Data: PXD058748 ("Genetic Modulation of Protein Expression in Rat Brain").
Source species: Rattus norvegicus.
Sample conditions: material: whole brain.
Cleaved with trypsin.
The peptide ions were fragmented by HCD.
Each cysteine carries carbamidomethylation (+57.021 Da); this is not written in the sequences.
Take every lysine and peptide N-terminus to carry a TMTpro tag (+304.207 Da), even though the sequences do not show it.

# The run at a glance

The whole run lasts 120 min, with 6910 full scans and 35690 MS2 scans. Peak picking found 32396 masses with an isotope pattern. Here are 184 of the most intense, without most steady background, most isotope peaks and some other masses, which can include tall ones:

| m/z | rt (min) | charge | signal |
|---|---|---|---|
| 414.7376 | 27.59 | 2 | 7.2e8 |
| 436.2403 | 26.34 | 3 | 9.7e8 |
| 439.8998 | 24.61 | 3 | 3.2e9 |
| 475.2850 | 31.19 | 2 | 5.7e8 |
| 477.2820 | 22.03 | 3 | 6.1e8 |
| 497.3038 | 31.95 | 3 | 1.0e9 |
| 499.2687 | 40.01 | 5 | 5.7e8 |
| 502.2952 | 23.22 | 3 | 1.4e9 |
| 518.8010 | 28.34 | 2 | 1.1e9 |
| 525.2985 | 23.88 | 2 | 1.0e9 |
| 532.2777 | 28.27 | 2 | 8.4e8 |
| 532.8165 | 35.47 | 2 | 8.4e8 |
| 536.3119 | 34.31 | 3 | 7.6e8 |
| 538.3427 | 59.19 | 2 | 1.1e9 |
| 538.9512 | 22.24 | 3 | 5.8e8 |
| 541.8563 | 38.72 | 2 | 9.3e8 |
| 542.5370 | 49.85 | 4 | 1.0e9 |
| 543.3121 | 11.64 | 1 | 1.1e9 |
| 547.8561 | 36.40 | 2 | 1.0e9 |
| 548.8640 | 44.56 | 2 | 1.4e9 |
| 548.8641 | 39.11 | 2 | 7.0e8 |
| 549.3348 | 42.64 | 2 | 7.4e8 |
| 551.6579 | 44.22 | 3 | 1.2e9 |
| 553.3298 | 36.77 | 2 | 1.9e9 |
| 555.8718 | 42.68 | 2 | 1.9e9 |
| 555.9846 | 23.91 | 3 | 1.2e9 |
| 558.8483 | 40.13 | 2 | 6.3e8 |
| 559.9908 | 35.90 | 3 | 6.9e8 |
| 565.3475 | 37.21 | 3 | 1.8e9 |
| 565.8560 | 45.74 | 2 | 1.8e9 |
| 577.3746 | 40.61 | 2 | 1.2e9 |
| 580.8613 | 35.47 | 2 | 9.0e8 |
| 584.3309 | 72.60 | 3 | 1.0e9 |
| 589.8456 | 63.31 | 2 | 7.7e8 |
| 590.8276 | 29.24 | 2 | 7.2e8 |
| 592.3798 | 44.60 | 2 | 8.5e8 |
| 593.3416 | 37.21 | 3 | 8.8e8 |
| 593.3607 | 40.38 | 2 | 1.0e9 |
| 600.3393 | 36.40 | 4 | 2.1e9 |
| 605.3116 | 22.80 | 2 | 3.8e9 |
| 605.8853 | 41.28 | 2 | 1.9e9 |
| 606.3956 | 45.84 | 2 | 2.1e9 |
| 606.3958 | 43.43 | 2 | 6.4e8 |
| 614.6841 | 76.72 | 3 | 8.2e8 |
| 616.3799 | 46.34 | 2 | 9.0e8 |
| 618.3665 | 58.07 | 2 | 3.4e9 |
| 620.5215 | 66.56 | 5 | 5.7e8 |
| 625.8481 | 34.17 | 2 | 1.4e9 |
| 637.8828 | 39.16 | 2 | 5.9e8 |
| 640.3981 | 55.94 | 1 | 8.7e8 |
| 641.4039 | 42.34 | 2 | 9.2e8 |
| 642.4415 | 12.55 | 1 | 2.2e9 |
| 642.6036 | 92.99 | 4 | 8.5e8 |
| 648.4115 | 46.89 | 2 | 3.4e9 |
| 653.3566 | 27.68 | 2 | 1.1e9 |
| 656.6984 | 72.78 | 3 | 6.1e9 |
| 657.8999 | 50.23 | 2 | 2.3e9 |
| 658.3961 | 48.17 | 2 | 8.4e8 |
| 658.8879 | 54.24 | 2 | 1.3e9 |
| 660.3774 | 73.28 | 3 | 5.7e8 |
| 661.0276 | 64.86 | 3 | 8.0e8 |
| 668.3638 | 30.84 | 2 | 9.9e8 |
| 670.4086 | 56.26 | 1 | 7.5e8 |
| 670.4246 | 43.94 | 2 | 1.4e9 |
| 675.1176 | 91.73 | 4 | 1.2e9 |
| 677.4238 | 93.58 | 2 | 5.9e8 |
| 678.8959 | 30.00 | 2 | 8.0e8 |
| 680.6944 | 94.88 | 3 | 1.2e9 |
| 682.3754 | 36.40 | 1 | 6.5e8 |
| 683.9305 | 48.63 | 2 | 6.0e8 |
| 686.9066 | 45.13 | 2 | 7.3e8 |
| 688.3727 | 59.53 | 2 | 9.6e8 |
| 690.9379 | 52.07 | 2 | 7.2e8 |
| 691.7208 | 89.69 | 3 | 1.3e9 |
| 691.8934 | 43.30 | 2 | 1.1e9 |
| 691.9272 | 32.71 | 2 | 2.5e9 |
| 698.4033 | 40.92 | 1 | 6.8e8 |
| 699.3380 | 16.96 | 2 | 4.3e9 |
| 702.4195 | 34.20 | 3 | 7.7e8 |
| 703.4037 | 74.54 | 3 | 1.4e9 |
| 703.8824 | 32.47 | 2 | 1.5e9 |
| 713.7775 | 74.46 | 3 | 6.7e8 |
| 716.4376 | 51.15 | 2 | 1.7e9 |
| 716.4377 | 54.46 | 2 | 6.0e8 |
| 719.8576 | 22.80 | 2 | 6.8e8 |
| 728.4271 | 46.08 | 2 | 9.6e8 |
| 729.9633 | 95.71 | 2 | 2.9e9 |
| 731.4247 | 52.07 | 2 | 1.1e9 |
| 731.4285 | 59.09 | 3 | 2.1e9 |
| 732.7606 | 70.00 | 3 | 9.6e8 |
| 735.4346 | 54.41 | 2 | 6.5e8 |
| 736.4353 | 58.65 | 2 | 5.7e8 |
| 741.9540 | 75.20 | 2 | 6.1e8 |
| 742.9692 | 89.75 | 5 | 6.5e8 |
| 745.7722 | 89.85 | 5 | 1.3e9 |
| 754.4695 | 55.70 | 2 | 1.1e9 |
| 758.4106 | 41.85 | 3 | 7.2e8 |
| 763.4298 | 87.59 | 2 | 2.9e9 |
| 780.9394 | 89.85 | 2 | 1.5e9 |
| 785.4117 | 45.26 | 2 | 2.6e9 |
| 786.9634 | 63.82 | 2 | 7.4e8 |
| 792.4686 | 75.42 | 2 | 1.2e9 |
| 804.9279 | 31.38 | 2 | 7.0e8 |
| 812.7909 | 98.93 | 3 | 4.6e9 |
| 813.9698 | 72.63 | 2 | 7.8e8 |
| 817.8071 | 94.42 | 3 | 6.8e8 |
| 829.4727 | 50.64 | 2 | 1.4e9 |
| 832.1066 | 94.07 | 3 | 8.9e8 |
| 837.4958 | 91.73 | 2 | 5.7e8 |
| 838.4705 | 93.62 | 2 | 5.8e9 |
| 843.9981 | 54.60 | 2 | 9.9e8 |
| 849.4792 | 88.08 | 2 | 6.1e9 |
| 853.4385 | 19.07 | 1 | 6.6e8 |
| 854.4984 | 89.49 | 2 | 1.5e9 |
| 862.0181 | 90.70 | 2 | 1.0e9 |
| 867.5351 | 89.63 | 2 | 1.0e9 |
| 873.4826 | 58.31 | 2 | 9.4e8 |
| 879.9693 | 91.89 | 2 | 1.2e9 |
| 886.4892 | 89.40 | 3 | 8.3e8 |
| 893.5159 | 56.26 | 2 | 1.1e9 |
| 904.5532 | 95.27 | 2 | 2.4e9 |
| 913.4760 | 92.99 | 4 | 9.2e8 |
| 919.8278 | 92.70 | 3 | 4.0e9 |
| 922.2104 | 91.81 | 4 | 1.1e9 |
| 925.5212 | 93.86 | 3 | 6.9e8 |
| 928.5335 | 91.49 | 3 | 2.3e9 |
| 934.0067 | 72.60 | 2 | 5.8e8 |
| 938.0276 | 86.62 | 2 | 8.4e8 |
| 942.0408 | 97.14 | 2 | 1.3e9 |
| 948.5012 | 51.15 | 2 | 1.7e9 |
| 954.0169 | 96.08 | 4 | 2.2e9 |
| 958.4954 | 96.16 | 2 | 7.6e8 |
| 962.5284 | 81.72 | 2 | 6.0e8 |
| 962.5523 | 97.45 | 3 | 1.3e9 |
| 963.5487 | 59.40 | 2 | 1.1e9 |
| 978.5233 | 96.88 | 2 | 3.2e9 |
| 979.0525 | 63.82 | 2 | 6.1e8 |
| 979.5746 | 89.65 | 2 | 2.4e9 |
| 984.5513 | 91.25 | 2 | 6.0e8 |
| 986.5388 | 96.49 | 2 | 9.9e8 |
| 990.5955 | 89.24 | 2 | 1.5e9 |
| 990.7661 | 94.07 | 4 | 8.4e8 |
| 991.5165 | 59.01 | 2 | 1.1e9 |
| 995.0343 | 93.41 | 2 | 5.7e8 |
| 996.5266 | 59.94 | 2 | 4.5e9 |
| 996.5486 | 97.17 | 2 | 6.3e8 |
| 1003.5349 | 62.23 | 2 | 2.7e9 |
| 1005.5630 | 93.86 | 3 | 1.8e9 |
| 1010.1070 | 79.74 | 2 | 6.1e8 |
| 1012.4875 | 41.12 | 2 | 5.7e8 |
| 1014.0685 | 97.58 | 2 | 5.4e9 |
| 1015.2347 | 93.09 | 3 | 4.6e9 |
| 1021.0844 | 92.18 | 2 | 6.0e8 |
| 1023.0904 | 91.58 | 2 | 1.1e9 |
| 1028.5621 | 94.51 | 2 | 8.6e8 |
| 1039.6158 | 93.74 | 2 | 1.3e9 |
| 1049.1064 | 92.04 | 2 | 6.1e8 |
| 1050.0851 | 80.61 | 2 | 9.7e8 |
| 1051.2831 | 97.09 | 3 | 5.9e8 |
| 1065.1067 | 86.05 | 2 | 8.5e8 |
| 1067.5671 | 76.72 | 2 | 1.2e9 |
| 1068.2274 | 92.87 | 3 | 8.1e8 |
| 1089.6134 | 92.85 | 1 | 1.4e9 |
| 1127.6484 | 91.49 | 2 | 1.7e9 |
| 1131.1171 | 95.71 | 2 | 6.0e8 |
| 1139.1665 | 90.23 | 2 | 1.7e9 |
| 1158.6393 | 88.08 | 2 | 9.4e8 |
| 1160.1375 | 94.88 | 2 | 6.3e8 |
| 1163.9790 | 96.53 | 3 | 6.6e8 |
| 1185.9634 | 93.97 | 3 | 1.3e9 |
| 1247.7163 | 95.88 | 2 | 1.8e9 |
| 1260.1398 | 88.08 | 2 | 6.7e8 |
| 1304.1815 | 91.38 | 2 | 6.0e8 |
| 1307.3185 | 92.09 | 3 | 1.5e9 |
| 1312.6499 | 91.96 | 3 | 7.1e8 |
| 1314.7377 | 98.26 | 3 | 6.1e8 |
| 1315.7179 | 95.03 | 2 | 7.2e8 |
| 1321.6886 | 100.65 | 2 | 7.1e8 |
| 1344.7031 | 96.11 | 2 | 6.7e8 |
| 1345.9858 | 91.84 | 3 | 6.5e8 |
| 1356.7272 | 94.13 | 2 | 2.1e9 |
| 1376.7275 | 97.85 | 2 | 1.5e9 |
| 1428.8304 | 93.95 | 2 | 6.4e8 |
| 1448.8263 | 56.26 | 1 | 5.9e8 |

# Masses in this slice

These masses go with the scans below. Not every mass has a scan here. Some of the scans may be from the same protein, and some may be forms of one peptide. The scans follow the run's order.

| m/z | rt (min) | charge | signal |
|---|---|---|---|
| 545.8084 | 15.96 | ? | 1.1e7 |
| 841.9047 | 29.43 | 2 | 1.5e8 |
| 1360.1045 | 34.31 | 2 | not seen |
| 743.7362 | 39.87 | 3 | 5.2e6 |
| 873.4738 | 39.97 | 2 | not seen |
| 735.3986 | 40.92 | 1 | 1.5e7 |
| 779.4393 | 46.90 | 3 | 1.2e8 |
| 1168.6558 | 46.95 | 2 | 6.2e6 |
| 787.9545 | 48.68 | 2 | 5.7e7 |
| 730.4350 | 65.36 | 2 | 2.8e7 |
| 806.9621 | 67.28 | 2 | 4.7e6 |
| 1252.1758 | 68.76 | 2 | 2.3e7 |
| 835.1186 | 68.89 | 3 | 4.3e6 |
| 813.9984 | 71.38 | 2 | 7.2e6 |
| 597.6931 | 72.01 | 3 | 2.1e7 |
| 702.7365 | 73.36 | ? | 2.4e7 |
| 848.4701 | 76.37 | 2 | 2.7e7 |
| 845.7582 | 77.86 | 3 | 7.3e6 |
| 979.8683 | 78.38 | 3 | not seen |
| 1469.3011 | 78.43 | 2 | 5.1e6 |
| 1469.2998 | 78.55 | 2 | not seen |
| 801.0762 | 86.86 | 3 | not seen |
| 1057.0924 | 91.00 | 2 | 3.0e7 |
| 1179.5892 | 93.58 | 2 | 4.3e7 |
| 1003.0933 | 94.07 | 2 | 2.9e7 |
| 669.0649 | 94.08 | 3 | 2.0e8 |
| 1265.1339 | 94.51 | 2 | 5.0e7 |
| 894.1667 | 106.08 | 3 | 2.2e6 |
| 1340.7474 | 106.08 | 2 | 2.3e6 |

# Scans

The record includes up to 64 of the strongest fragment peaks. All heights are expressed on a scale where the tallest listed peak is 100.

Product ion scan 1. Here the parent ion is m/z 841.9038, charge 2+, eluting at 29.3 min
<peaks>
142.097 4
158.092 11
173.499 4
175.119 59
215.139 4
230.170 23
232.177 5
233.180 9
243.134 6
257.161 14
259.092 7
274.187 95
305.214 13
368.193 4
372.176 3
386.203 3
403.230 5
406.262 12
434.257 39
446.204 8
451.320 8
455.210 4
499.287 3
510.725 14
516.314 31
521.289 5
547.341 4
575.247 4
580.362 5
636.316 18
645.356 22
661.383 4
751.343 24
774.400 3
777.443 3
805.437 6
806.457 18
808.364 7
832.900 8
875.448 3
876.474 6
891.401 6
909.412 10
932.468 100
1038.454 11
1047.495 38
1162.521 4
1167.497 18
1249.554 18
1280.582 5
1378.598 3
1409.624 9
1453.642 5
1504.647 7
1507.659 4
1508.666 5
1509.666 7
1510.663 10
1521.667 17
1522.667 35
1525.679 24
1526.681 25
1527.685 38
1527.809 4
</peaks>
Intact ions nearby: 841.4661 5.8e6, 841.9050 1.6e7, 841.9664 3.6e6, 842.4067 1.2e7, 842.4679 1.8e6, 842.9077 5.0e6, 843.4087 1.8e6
Best match: ESDDGTEELEVR (0.99)
Marked peaks: y1 175.119, y2 274.187, y3 403.230, y4 516.314, y5 645.356, y6 774.400, y7 875.448, y8 932.468, y9 1047.495, y10 1162.521, y11 1249.554, b1 434.257, b2 521.289, b3 636.316, b4 751.343, b5 808.364, b6 909.412, b7 1038.454, b8 1167.497, b9 1280.582, b10 1409.624, y1-17 158.092, y2-17 257.161, y3-17 386.203, y4-17 499.287, b6-18 891.401, a1 406.262, precursor-18^2 832.900, int. EL-28 215.139, int. EL 243.134, int. EE 259.092, int. EEL 372.176, intact tag 305.214

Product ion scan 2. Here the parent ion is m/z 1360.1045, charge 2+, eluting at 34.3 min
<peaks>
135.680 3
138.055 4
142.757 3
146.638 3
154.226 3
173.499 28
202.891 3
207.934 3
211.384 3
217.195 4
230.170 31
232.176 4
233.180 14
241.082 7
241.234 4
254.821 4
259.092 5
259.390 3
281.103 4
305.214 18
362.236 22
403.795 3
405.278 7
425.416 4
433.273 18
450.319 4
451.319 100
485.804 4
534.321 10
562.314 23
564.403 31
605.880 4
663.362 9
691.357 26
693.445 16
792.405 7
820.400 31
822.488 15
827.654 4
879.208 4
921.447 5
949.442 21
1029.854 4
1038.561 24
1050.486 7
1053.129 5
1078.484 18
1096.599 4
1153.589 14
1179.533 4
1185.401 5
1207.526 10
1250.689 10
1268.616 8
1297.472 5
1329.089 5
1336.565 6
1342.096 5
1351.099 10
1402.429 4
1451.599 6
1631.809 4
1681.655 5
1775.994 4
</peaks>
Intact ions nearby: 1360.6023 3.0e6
Best match: GAEEEEEEEDDDSEEEIK (0.99)
Marked peaks: y1 451.319, y2 564.403, y3 693.445, y4 822.488, y6 1038.561, y7 1153.589, y8 1268.616, b1 362.236, b2 433.273, b3 562.314, b4 691.357, b5 820.400, b6 949.442, b7 1078.484, b8 1207.526, b9 1336.565, b10 1451.599, b12 1681.655, a2 405.278, a3 534.321, a4 663.362, a5 792.405, a6 921.447, a7 1050.486, a8 1179.533, precursor-18^2 1351.099, int. EE-18 241.082, int. EE 259.092, intact tag 305.214

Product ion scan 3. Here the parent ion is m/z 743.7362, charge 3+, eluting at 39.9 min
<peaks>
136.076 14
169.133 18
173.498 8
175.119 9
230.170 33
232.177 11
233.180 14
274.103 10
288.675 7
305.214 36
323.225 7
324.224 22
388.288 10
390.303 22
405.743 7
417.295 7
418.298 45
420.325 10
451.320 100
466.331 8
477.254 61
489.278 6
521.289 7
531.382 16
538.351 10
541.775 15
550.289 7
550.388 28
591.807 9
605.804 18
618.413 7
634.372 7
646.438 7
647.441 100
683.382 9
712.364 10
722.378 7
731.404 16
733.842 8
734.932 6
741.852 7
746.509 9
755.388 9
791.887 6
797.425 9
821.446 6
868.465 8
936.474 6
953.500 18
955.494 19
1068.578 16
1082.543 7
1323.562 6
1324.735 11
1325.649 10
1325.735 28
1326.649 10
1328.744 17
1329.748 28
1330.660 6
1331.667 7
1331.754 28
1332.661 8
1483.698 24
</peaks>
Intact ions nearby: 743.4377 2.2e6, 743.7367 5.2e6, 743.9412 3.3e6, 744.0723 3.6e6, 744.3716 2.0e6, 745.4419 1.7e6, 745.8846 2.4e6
Best match: RDYVDEQTGDVPVK (0.99)
Marked peaks: y1 451.320, y2 550.388, y3 647.441, y3^2 324.224, y4 746.509, b2^2 288.675, b5 953.500, b5^2 477.254, b6 1082.543, b6^2 541.775, b7^2 605.804, b10 1483.698, b11^2 791.887, b3-17 722.378, b4-17 821.446, b5-17 936.474, b10-17^2 733.842, int. TGD 274.103, Imm-Y 136.076, intact tag 305.214

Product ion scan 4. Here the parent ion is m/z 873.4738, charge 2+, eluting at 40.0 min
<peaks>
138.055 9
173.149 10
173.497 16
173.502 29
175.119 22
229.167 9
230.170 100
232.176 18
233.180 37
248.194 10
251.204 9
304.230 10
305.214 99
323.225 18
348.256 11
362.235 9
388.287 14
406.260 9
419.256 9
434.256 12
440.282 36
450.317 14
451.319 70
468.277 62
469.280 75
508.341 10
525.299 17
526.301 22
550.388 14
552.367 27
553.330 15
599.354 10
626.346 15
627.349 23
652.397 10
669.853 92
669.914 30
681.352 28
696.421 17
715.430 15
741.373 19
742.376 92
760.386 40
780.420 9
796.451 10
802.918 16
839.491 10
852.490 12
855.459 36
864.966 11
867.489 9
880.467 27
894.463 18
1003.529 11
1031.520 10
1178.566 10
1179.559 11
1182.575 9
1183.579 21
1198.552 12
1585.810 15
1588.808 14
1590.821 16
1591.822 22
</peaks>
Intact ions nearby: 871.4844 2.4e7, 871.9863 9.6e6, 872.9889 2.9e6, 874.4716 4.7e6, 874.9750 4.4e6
Best match: NFDVNHYTK (0.90)
Marked peaks: y1 451.319, y2 552.367, y3 715.430, y4 852.490, b1 419.256, b3 681.352, b4 780.420, b5 894.463, b6 1031.520, a6 1003.529, precursor-17^2 864.966, intact tag 305.214

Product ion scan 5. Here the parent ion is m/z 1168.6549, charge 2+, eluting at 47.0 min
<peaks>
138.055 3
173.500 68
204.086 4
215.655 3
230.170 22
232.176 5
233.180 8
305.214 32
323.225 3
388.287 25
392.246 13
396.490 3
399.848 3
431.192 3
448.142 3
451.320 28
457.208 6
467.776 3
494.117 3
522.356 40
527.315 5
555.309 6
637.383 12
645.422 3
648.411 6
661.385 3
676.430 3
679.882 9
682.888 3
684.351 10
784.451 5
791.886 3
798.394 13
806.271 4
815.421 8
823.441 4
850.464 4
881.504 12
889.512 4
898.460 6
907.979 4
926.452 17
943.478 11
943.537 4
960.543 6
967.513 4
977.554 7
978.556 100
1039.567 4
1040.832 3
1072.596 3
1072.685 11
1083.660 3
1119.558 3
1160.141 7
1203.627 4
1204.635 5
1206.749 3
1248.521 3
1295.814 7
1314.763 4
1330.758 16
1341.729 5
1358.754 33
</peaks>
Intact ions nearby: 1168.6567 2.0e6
Best match: SYENQKPPFDAK (0.99)
Marked peaks: y1 451.320, y2 522.356, y3 637.383, y4 784.451, y5 881.504, y6 978.556, b1 392.246, b2 555.309, b3 684.351, b4 798.394, b5 926.452, b6 1358.754, b6^2 679.882, b9^2 850.464, b10^2 907.979, y6-18 960.543, b6-17 1341.729, a2 527.315, a5 898.460, a6 1330.758, precursor-17^2 1160.141, int. PFDA 431.192, int. PPFD 457.208, intact tag 305.214

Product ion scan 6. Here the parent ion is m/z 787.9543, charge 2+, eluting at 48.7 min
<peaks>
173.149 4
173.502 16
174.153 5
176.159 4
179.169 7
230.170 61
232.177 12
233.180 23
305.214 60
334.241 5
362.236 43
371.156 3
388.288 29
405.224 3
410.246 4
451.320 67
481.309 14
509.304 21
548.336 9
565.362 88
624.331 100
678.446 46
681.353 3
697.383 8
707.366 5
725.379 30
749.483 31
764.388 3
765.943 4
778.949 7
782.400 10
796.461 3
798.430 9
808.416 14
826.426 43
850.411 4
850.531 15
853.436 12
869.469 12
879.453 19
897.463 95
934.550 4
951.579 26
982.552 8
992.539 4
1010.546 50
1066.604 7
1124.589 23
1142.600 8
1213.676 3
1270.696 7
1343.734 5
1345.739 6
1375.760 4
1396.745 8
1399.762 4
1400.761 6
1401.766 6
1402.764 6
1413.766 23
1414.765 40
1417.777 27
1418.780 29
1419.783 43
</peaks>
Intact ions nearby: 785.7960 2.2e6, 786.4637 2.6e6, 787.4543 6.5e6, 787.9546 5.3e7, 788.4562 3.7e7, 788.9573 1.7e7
Best match: GFDTTAINK (0.99)
Marked peaks: y1 451.320, y2 565.362, y3 678.446, y4 749.483, y5 850.531, y6 951.579, y7 1066.604, y8 1213.676, b1 362.236, b2 509.304, b3 624.331, b4 725.379, b5 826.426, b6 897.463, b7 1010.546, b8 1124.589, y2-17 548.336, y6-17 934.550, b4-18 707.366, b5-18 808.416, b6-18 879.453, b7-18 992.539, a1 334.241, a2 481.309, a4 697.383, a5 798.430, a6 869.469, a7 982.552, precursor-18^2 778.949, intact tag 305.214

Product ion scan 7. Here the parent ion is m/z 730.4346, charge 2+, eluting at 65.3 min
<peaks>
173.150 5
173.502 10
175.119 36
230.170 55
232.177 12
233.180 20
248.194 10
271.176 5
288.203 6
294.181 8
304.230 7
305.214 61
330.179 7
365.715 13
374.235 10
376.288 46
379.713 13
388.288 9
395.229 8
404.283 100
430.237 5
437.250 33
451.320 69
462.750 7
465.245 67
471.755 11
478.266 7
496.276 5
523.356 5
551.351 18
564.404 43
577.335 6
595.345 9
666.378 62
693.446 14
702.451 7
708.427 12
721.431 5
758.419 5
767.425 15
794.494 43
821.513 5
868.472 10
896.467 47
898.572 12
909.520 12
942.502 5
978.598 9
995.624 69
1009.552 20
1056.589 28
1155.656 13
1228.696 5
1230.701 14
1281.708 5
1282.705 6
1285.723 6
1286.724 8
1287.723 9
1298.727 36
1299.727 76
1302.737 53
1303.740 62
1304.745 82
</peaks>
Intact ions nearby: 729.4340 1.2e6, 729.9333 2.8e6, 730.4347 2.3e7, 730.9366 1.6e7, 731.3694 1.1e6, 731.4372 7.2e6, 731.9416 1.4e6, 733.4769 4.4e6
Best match: CPPVTTVLIR (0.99)
Marked peaks: y1 175.119, y2 288.203, y6 702.451, y8 898.572, y9 995.624, b1 465.245, b4 758.419, y2-17 271.176, y9-17 978.598, b6-18 942.502, a1 437.250, precursor-18^2 721.431, intact tag 305.214

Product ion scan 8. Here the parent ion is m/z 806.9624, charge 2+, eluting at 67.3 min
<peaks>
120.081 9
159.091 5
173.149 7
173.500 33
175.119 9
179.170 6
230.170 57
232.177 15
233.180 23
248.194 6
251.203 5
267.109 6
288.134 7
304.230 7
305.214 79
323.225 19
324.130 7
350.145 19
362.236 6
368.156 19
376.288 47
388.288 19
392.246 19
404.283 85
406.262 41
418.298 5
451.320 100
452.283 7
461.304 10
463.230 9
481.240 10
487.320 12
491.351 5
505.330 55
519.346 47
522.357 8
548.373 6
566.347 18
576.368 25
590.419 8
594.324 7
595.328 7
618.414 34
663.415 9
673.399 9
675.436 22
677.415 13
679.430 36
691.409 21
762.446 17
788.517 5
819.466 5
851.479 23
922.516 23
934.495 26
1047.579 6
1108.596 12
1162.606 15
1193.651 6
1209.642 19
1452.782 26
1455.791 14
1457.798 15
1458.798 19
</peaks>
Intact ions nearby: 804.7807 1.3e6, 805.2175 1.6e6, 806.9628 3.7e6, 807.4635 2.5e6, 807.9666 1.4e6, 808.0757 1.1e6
Best match: VTWAGDLDK (0.99)
Marked peaks: y1 451.320, y2 566.347, y3 679.430, y5 851.479, y6 922.516, y7 1108.596, y8 1209.642, b1 404.283, b2 505.330, b3 691.409, b4 762.446, b5 819.466, b6 934.495, b7 1047.579, b8 1162.606, b2-18 487.320, b3-18 673.399, a1 376.288, a3 663.415, int. TW 288.134, Imm-W 159.091, intact tag 305.214

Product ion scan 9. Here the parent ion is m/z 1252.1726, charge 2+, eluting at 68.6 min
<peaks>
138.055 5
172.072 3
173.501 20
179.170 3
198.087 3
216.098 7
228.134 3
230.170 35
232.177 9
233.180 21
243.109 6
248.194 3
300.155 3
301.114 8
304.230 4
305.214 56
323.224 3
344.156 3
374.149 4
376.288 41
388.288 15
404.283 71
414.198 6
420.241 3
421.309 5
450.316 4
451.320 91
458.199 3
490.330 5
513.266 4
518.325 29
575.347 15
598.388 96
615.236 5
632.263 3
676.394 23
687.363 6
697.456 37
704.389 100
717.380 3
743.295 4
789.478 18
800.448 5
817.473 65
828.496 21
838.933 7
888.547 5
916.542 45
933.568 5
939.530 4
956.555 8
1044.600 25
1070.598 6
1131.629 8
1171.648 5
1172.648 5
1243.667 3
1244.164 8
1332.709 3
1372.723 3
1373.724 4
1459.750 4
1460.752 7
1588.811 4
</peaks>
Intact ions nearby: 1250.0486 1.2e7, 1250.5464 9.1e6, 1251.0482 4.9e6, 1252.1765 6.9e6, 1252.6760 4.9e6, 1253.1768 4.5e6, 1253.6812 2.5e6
Best match: VNGEIVQSSNTNQMVFK (0.99)
Marked peaks: y1 451.320, y2 598.388, y3 697.456, y4 828.496, y5 956.555, y6 1070.598, y7 1171.648, y9 1372.723, y10 1459.750, b1 404.283, b2 518.325, b3 575.347, b4 704.389, b5 817.473, b6 916.542, b7 1044.600, b8 1131.629, b10 1332.709, y5-17 939.530, b4-17 687.363, b5-17 800.448, a1 376.288, a2 490.330, a4 676.394, a5 789.478, a6 888.547, precursor-17^2 1243.667, int. NG 172.072, int. QS-18 198.087, int. QS 216.098, int. VQ 228.134, int. NQ 243.109, int. GEI 300.155, int. NGE 301.114, int. TNQ 344.156, int. NQM 374.149, int. NGEI 414.198, int. NTNQ 458.199, intact tag 305.214, y7 isotope 1172.648, precursor-17^2 isotope 1244.164, y9 isotope 1373.724, y10 isotope 1460.752

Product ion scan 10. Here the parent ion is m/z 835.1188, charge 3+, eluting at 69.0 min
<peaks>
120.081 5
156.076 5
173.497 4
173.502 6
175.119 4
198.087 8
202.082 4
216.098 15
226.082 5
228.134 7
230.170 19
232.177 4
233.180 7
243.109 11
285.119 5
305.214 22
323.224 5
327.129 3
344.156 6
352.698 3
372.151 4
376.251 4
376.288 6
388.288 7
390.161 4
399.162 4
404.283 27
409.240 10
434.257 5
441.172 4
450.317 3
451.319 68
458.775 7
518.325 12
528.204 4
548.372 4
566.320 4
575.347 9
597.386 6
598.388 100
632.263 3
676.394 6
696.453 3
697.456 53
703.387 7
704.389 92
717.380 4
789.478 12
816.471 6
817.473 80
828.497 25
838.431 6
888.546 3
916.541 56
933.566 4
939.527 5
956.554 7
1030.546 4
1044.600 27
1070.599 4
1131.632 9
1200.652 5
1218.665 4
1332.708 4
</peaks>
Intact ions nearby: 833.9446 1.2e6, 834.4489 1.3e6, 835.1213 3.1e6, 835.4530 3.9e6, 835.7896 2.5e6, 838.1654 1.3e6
Same neutral mass as scan 9, in a different charge state and at about the same time. Recurring here: that scan's b8, b10, y1, y2, y3, y4, y5 and y6.
Best match: VNGEIVQSSNTNQMVFK (0.99)
Marked peaks: y1 451.319, y2 598.388, y3 697.456, y4 828.497, y5 956.554, y6 1070.599, b1 404.283, b2 518.325, b3 575.347, b4 704.389, b5 817.473, b6 916.541, b7 1044.600, b8 1131.632, b9 1218.665, b10 1332.708, y5-17 939.527, b9-18 1200.652, a1 376.288, a4 676.394, a5 789.478, a6 888.546, int. QS-18 198.087, int. SN 202.082, int. QS 216.098, int. VQ 228.134, int. NQ 243.109, int. TNQ 344.156, int. SSNT 390.161, Imm-F 120.081, intact tag 305.214

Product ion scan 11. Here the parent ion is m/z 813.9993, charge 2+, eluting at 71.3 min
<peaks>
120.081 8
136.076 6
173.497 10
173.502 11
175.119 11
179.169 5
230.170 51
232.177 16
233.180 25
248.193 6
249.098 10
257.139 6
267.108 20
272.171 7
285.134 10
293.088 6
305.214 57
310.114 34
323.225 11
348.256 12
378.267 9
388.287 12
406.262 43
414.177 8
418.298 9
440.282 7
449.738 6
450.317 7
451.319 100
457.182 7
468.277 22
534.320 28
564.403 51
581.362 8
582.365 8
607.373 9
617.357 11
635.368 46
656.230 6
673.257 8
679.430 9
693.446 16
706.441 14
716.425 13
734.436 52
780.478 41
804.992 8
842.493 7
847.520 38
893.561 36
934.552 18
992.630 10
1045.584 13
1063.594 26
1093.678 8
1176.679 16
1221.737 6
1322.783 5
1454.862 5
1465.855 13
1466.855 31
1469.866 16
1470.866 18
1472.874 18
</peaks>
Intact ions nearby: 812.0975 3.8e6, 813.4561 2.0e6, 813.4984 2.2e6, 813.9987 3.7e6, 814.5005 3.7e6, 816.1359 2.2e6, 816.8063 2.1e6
Best match: TQTVLSELK (0.99)
Marked peaks: y1 451.319, y2 564.403, y3 693.446, y4 780.478, y5 893.561, y6 992.630, y7 1093.678, y8 1221.737, b1 406.262, b2 534.320, b3 635.368, b4 734.436, b5 847.520, b6 934.552, b7 1063.594, b8 1176.679, b3-18 617.357, b4-18 716.425, b7-18 1045.584, a1 378.267, a3 607.373, a4 706.441, precursor-18^2 804.992, intact tag 305.214

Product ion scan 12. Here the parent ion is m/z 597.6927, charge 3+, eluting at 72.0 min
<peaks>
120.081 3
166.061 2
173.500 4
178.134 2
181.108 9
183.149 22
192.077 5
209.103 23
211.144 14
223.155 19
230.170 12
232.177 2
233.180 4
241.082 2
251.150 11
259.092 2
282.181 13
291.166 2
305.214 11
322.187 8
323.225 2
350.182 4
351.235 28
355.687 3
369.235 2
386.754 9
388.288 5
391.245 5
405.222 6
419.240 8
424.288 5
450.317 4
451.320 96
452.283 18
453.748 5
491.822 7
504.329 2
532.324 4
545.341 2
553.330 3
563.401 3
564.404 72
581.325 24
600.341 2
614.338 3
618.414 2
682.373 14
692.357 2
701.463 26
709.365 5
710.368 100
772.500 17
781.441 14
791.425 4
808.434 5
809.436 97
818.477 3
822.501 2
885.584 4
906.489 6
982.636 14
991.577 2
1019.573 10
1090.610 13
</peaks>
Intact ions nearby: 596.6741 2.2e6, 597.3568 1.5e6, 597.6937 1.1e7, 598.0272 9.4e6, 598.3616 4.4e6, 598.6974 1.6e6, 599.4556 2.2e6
Best match: FEEVPIAHIK (0.99)
Marked peaks: y1 451.320, y2 564.404, y3 701.463, y3^2 351.235, y4 772.500, y4^2 386.754, y5 885.584, y6 982.636, y6^2 491.822, b1 452.283, b2 581.325, b3 710.368, b4 809.436, b5 906.489, b6 1019.573, b7 1090.610, b8^2 614.338, b3-18 692.357, b4-18 791.425, a1 424.288, a2 553.330, a3 682.373, a4 781.441, a6 991.577, int. AH-28 181.108, int. PI-28 183.149, int. AH 209.103, int. PI 211.144, int. HI-28 223.155, int. EE-18 241.082, int. HI 251.150, int. EE 259.092, int. PIA 282.181, int. IAH 322.187, int. PIAH 419.240, int. PIAHI 532.324, Imm-F 120.081, intact tag 305.214

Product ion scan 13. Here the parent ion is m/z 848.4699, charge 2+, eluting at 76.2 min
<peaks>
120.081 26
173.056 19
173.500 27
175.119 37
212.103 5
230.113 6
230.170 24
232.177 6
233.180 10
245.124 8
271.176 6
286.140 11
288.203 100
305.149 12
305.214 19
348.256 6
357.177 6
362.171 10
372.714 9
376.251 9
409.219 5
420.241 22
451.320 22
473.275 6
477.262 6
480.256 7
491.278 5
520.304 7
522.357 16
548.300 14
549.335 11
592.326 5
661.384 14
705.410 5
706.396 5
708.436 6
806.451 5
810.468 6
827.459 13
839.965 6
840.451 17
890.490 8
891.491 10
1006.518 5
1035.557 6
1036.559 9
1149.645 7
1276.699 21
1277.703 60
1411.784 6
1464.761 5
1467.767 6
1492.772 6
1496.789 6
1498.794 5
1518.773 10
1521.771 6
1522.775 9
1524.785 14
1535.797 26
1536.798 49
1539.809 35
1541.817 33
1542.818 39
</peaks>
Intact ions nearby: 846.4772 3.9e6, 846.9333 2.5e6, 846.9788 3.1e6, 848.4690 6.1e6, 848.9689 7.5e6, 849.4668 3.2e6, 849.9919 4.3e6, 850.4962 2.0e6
Best match: DGALTQLNVAFSR (0.99)
Marked peaks: y1 175.119, y3 409.219, y4 480.256, y7 806.451, y9 1035.557, y12 1276.699, b1 420.241, b2 477.262, b3 548.300, b4 661.384, b6 890.490, y2-17 245.124, a3 520.304, precursor-17^2 839.965, Imm-F 120.081, intact tag 305.214

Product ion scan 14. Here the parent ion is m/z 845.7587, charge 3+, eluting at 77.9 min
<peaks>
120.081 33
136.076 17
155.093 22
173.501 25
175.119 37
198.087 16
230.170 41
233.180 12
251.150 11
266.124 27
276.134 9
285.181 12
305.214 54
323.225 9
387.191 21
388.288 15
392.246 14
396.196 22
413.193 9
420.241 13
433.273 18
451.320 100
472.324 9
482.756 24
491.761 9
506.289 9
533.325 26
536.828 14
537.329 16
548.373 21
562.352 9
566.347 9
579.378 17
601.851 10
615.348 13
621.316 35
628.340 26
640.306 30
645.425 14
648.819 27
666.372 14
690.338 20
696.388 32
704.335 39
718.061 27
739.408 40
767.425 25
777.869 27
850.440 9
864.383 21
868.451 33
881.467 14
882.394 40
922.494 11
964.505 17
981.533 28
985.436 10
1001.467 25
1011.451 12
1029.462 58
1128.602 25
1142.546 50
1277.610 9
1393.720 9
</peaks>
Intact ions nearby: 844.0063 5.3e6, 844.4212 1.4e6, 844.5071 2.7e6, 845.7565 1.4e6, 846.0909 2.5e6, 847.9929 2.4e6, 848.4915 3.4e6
Best match: SGGDCTFIHQFIECQK (0.99)
Marked peaks: y1 451.320, y2 579.378, y3 739.408, y4 868.451, y5 981.533, y6 1128.602, y8 1393.720, b1 392.246, b3 506.289, b4 621.316, b6 882.394, b7 1029.462, b8 1142.546, b9^2 640.306, b10^2 704.335, b11^2 777.869, y2-17 562.352, y4-18 850.440, y5-17 964.505, y5-17^2 482.756, b6-18 864.383, b7-18 1011.451, a7 1001.467, int. IH 251.150, int. HQ 266.124, int. QF 276.134, int. HQF 413.193, Imm-F 120.081, intact tag 305.214

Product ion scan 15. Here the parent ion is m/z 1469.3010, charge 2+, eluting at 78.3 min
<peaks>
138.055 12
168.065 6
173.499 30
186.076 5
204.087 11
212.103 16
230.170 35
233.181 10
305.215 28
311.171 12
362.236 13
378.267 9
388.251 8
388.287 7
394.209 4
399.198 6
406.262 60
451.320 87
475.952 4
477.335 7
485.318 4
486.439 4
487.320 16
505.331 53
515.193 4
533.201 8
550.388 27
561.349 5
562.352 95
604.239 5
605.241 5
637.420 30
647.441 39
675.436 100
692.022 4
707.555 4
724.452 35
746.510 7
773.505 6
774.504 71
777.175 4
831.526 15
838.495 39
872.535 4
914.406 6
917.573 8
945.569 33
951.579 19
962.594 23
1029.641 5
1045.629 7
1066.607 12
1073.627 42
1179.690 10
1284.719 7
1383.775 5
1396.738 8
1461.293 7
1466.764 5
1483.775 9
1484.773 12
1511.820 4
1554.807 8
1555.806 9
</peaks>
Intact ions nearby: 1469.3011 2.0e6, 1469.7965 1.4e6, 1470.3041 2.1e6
Best match: TVGIVGNQPNVASGCLDINSSVK (0.99)
Marked peaks: y1 451.320, y2 550.388, y3 637.420, y4 724.452, y5 838.495, y6 951.579, y7 1066.607, y8 1179.690, y10 1396.738, y11 1483.775, y12 1554.807, b1 406.262, b2 505.331, b3 562.352, b4 675.436, b5 774.504, b6 831.526, b7 945.569, b8 1073.627, b10 1284.719, b2-18 487.320, a1 378.267, a2 477.335, a4 647.441, a5 746.510, a7 917.573, a8 1045.629, int. PN 212.103, int. PNV 311.171, int. VGNQ 399.198, intact tag 305.215, y11 isotope 1484.773, y12 isotope 1555.806

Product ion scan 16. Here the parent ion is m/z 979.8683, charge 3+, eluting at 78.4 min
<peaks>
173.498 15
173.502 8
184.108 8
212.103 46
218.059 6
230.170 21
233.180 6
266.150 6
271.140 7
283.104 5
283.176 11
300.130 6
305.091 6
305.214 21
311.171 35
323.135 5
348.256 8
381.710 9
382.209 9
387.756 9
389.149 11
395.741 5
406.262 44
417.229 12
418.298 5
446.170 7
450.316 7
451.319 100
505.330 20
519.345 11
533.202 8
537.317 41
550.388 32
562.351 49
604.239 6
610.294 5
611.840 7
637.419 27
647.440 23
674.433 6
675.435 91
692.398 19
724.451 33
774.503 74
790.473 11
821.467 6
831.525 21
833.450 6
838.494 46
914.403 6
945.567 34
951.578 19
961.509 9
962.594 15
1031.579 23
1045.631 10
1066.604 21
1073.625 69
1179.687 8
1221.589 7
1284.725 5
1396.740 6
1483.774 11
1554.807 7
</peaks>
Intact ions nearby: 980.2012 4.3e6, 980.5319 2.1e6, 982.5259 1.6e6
The same neutral mass as scan 15, in a different charge state and at about the same time. Recurring here: scan 15's y4, y5, y6, y7, y8, y10, y11 and y12.
Best match: TVGIVGNQPNVASGCLDINSSVK (0.99)
Marked peaks: y1 451.319, y2 550.388, y3 637.419, y4 724.451, y5 838.494, y6 951.578, y7 1066.604, y8 1179.687, y10 1396.740, y11 1483.774, y12 1554.807, b1 406.262, b2 505.330, b3 562.351, b4 675.435, b5 774.503, b6 831.525, b7 945.567, b8 1073.625, b10 1284.725, y5-17 821.467, a4 647.440, a8 1045.631, int. PN-28 184.108, int. PN 212.103, int. GC 218.059, int. VGN 271.140, int. GNQ 300.130, int. SGC 305.091, int. PNV 311.171, int. PNVA 382.209, int. CLD 389.149, int. GCLD 446.170, intact tag 305.214

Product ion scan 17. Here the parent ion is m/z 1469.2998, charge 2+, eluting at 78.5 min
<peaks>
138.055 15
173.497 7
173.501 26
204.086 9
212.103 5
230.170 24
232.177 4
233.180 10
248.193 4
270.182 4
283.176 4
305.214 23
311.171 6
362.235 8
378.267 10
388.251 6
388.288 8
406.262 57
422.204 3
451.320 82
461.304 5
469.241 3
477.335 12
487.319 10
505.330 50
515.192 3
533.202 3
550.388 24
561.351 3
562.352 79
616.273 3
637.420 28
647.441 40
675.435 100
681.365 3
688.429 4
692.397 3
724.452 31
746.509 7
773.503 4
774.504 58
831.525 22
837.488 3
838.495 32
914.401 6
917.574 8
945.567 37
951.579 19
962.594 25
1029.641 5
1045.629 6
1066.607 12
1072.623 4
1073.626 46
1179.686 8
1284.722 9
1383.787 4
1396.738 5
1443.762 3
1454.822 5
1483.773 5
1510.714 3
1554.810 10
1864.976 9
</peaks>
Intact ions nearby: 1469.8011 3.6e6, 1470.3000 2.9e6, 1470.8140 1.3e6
The same neutral mass as scan 16, at another charge and at about the same time. Recurring here: scan 16's y4, y5, y6, y7, y8, y10, y11 and y12.
Best match: TVGIVGNQPNVASGCLDINSSVK (0.99)
Marked peaks: y1 451.320, y2 550.388, y3 637.420, y4 724.452, y5 838.495, y6 951.579, y7 1066.607, y8 1179.686, y10 1396.738, y11 1483.773, y12 1554.810, y15 1864.976, b1 406.262, b2 505.330, b3 562.352, b4 675.435, b5 774.504, b6 831.525, b7 945.567, b8 1073.626, b10 1284.722, b11 1383.787, b12 1454.822, b2-18 487.319, a1 378.267, a2 477.335, a4 647.441, a5 746.509, a7 917.574, a8 1045.629, int. PN 212.103, int. VGI 270.182, int. PNV 311.171, int. PNVAS 469.241, intact tag 305.214

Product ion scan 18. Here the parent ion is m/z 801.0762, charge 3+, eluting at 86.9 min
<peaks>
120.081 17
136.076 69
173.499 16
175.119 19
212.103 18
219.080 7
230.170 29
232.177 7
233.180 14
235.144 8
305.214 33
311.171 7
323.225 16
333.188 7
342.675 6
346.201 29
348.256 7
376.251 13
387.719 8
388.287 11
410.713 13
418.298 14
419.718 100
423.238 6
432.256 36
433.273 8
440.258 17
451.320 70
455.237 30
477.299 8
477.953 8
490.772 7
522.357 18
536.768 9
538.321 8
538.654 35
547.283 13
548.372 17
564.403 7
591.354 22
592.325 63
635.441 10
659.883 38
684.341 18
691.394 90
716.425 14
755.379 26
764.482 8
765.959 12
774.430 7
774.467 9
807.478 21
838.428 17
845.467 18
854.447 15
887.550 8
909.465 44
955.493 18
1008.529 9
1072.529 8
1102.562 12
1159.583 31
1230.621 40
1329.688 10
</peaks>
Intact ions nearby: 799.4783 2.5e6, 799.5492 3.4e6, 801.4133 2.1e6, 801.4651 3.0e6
Best match: ATDVM[Oxidation]AYVAGFTVAHDVSAR (0.99)
Marked peaks: y1 175.119, y3 333.188, y4 432.256, y5 547.283, y6 684.341, y6^2 342.675, y7 755.379, y8 854.447, y9 955.493, y10 1102.562, y11 1159.583, y12 1230.621, y13 1329.688, b1 376.251, b2 477.299, b3 592.325, b4 691.394, b5 838.428, b6 909.465, b7 1072.529, b5-64 774.430, b6-64 845.467, b7-64 1008.529, a1 348.256, int. M[Oxidation]A 219.080, Imm-F 120.081, Imm-Y 136.076, intact tag 305.214

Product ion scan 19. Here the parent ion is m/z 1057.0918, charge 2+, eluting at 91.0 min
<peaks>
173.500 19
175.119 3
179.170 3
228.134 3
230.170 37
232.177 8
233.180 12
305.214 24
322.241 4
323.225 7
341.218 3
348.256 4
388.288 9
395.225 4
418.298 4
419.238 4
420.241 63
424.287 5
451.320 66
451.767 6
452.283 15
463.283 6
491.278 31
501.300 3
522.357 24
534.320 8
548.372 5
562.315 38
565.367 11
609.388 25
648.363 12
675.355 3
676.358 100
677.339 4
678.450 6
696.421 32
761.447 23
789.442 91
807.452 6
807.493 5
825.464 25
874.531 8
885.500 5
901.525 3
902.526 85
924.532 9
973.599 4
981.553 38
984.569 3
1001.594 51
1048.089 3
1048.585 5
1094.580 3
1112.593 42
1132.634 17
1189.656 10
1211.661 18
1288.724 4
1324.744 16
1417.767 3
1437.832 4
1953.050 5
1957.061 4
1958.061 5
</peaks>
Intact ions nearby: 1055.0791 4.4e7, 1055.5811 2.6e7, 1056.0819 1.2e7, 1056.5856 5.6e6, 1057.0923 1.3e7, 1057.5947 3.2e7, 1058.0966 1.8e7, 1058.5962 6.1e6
Best match: DAANILVMGVESSAK (0.99)
Marked peaks: y1 451.320, y2 522.357, y3 609.388, y4 696.421, y5 825.464, y6 924.532, y7 981.553, y8 1112.593, y9 1211.661, y10 1324.744, y11 1437.832, b1 420.241, b2 491.278, b3 562.315, b4 676.358, b5 789.442, b6 902.526, b7 1001.594, b8 1132.634, b9 1189.656, b10 1288.724, b11 1417.767, y5-18 807.452, y8-18 1094.580, b6-17 885.500, b7-17 984.569, a2 463.283, a3 534.320, a4 648.363, a5 761.447, a6 874.531, a7 973.599, precursor-18^2 1048.089, precursor-17^2 1048.585, int. NI 228.134, int. NIL 341.218, intact tag 305.214

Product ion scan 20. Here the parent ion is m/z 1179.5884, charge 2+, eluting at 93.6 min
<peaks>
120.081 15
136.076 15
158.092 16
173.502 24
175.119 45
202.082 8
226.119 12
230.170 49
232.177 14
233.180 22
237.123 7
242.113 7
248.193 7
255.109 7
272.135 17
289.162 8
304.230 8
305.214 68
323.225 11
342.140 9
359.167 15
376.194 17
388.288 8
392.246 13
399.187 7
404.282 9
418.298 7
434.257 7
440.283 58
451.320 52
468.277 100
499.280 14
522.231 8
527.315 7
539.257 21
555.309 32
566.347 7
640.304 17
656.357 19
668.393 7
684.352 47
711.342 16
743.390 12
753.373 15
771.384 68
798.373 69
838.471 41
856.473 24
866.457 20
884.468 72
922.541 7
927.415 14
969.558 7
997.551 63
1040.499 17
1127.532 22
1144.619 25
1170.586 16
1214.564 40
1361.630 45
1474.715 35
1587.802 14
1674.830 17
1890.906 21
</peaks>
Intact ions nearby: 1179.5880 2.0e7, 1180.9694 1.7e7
Best match: YSESLLFSSLESATYSNR (0.99)
Marked peaks: y1 175.119, y2 289.162, y3 376.194, y4 539.257, y5 640.304, y6 711.342, y7 798.373, y8 927.415, y9 1040.499, y10 1127.532, y11 1214.564, y12 1361.630, y13 1474.715, y14 1587.802, y15 1674.830, y17 1890.906, b1 468.277, b2 555.309, b3 684.352, b4 771.384, b5 884.468, b6 997.551, b7 1144.619, y1-17 158.092, y2-17 272.135, y3-17 359.167, y4-17 522.231, b4-18 753.373, b5-18 866.457, a1 440.283, a2 527.315, a3 656.357, a4 743.390, a5 856.473, a6 969.558, precursor-18^2 1170.586, int. SN 202.082, Imm-F 120.081, Imm-Y 136.076, intact tag 305.214

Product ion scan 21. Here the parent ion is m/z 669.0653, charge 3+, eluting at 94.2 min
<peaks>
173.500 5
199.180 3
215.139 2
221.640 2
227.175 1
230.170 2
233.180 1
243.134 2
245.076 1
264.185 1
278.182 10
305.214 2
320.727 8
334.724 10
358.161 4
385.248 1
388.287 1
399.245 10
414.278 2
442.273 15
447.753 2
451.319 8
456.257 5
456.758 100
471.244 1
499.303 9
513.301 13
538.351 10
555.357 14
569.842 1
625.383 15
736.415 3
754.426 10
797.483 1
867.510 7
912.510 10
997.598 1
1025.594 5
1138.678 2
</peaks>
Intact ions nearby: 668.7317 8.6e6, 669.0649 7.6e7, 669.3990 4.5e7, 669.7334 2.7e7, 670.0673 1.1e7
Best match: HLIEDLIIESSK (0.99)
Marked peaks: y1 451.319, y2 538.351, y3 625.383, y4 754.426, y5 867.510, b1 442.273, b1^2 221.640, b2 555.357, b2^2 278.182, b3^2 334.724, b4 797.483, b4^2 399.245, b5 912.510, b5^2 456.758, b6 1025.594, b6^2 513.301, b7 1138.678, b7^2 569.842, y4-18 736.415, b5-18^2 447.753, a1 414.278, a6 997.598, int. LI-28 199.180, int. IE-28 215.139, int. LI 227.175, int. IE 243.134, int. ED 245.076, int. IED 358.161, int. LIED 471.244, intact tag 305.214

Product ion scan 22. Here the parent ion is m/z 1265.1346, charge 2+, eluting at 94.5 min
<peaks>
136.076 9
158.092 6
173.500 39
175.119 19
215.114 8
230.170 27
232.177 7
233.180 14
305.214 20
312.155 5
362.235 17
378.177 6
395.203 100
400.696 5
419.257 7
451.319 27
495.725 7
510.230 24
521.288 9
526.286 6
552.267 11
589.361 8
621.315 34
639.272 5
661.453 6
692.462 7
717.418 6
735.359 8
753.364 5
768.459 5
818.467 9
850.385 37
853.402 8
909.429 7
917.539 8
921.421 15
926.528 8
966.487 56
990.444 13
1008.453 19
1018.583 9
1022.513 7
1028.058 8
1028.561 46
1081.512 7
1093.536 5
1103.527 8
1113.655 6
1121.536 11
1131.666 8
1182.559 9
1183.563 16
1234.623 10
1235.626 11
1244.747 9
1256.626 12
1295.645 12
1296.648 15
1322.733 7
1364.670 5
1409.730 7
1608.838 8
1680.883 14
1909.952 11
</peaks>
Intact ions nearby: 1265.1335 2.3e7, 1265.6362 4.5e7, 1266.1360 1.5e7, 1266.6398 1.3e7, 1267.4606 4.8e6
Best match: GGSDNDASLIITDLTLEDYGR (0.99)
Marked peaks: y1 175.119, y3 395.203, y4 510.230, y5 639.272, y7 853.402, y8 966.487, y9 1081.512, y10 1182.559, y11 1295.645, y14 1608.838, b1 362.235, b2 419.257, b4 621.315, b5 735.359, b6 850.385, b7 921.421, b8 1008.453, b9 1121.536, b10 1234.623, y1-17 158.092, y2-17 215.114, y3-17 378.177, b8-18 990.444, b9-18 1103.527, a9 1093.536, precursor-17^2 1256.626, Imm-Y 136.076, intact tag 305.214, b10 isotope 1235.626, y11 isotope 1296.648

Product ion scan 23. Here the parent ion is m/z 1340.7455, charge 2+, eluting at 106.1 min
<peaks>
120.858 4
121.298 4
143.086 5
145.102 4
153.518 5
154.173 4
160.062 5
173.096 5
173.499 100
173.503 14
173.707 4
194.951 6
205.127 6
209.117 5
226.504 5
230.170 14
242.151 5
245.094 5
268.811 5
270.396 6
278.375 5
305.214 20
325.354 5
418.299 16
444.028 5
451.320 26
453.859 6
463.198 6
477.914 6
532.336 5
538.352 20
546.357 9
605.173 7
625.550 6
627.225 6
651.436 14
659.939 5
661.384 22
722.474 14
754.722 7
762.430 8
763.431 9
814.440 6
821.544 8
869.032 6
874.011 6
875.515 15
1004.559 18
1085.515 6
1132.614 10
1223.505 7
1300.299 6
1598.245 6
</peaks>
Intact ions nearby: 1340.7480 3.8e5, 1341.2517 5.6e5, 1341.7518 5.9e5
Best match: LQDTLEQIEEQLDVALSK (0.99)
Marked peaks: y1 451.320, y2 538.352, y3 651.436, y4 722.474, y5 821.544, b1 418.299, b2 546.357, b3 661.384, b4 762.430, b5 875.515, b6 1004.559, b7 1132.614, intact tag 305.214

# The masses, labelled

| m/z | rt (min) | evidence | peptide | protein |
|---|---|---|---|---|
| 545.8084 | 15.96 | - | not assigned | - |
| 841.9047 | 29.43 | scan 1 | ESDDGTEELEVR | Gphn |
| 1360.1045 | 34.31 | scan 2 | GAEEEEEEEDDDSEEEIK | Dmtn |
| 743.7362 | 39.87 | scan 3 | RDYVDEQTGDVPVK | Vps50 |
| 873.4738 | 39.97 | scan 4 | NFDVNHYTK | Vps50 |
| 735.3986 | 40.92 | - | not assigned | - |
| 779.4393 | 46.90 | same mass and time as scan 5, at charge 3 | SYENQKPPFDAK | Por |
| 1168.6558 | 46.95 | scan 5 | SYENQKPPFDAK | Por |
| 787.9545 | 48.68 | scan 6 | GFDTTAINK | Arhgef7 |
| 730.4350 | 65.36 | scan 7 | CPPVTTVLIR | Apba1 |
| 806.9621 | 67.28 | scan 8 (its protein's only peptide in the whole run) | VTWAGDLDK | Mpzl1 (rests on one peptide) |
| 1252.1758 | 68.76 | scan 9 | VNGEIVQSSNTNQMVFK | Fahd2a |
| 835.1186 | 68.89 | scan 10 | VNGEIVQSSNTNQMVFK | Fahd2a |
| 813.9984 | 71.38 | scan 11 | TQTVLSELK | Slmap |
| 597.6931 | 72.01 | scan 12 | FEEVPIAHIK | Mrps11 |
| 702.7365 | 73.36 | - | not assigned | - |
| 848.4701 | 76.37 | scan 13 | DGALTQLNVAFSR | Por |
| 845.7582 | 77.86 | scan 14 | SGGDCTFIHQFIECQK | Slmap |
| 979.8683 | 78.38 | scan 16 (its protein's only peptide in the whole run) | TVGIVGNQPNVASGCLDINSSVK | Pccb (rests on one peptide) |
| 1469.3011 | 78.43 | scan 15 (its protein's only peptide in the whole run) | TVGIVGNQPNVASGCLDINSSVK | Pccb (rests on one peptide) |
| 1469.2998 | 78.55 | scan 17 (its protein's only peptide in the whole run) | TVGIVGNQPNVASGCLDINSSVK | Pccb (rests on one peptide) |
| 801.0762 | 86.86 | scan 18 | ATDVM[Oxidation]AYVAGFTVAHDVSAR | Fahd2a |
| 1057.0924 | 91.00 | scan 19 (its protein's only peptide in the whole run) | DAANILVMGVESSAK | Rmnd1 (rests on one peptide) |
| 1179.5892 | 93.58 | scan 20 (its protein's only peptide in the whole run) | YSESLLFSSLESATYSNR | Tomm34 (rests on one peptide) |
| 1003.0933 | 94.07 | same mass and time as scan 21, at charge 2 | HLIEDLIIESSK | Dmtn |
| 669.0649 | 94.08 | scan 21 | HLIEDLIIESSK | Dmtn |
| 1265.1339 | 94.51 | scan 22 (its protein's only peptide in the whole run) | GGSDNDASLIITDLTLEDYGR | Hapln1 (rests on one peptide) |
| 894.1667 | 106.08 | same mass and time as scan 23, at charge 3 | LQDTLEQIEEQLDVALSK | Vps50 |
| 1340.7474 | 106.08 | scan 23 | LQDTLEQIEEQLDVALSK | Vps50 |

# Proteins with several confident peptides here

- Scans 2 and 21: 2 peptides of Dematin actin binding protein (Dmtn, A0A8I6AT61). These scans cover residues 161-172 and 214-231 of its 405 residues.
- Scans 3, 4 and 23: 3 peptides of Syndetin (Vps50, F1LSG8). These scans cover residues 226-243, 247-255 and 569-582 of its 964 residues.
- Scans 5 and 13: 2 peptides of NADPH--cytochrome P450 reductase (Por, P00388). These scans cover residues 268-279 and 585-597 of its 678 residues.
- Scans 9, 10 and 18: 2 peptides of Oxaloacetate tautomerase Fahd2a, mitochondrial (Fahd2a, B2RYW9). These scans cover residues 175-194 and 238-254 of its 313 residues.
- Scans 11 and 14: 2 peptides of Sarcolemmal membrane-associated protein (Slmap, P0C219). These scans cover residues 424-439 and 787-795 of its 858 residues.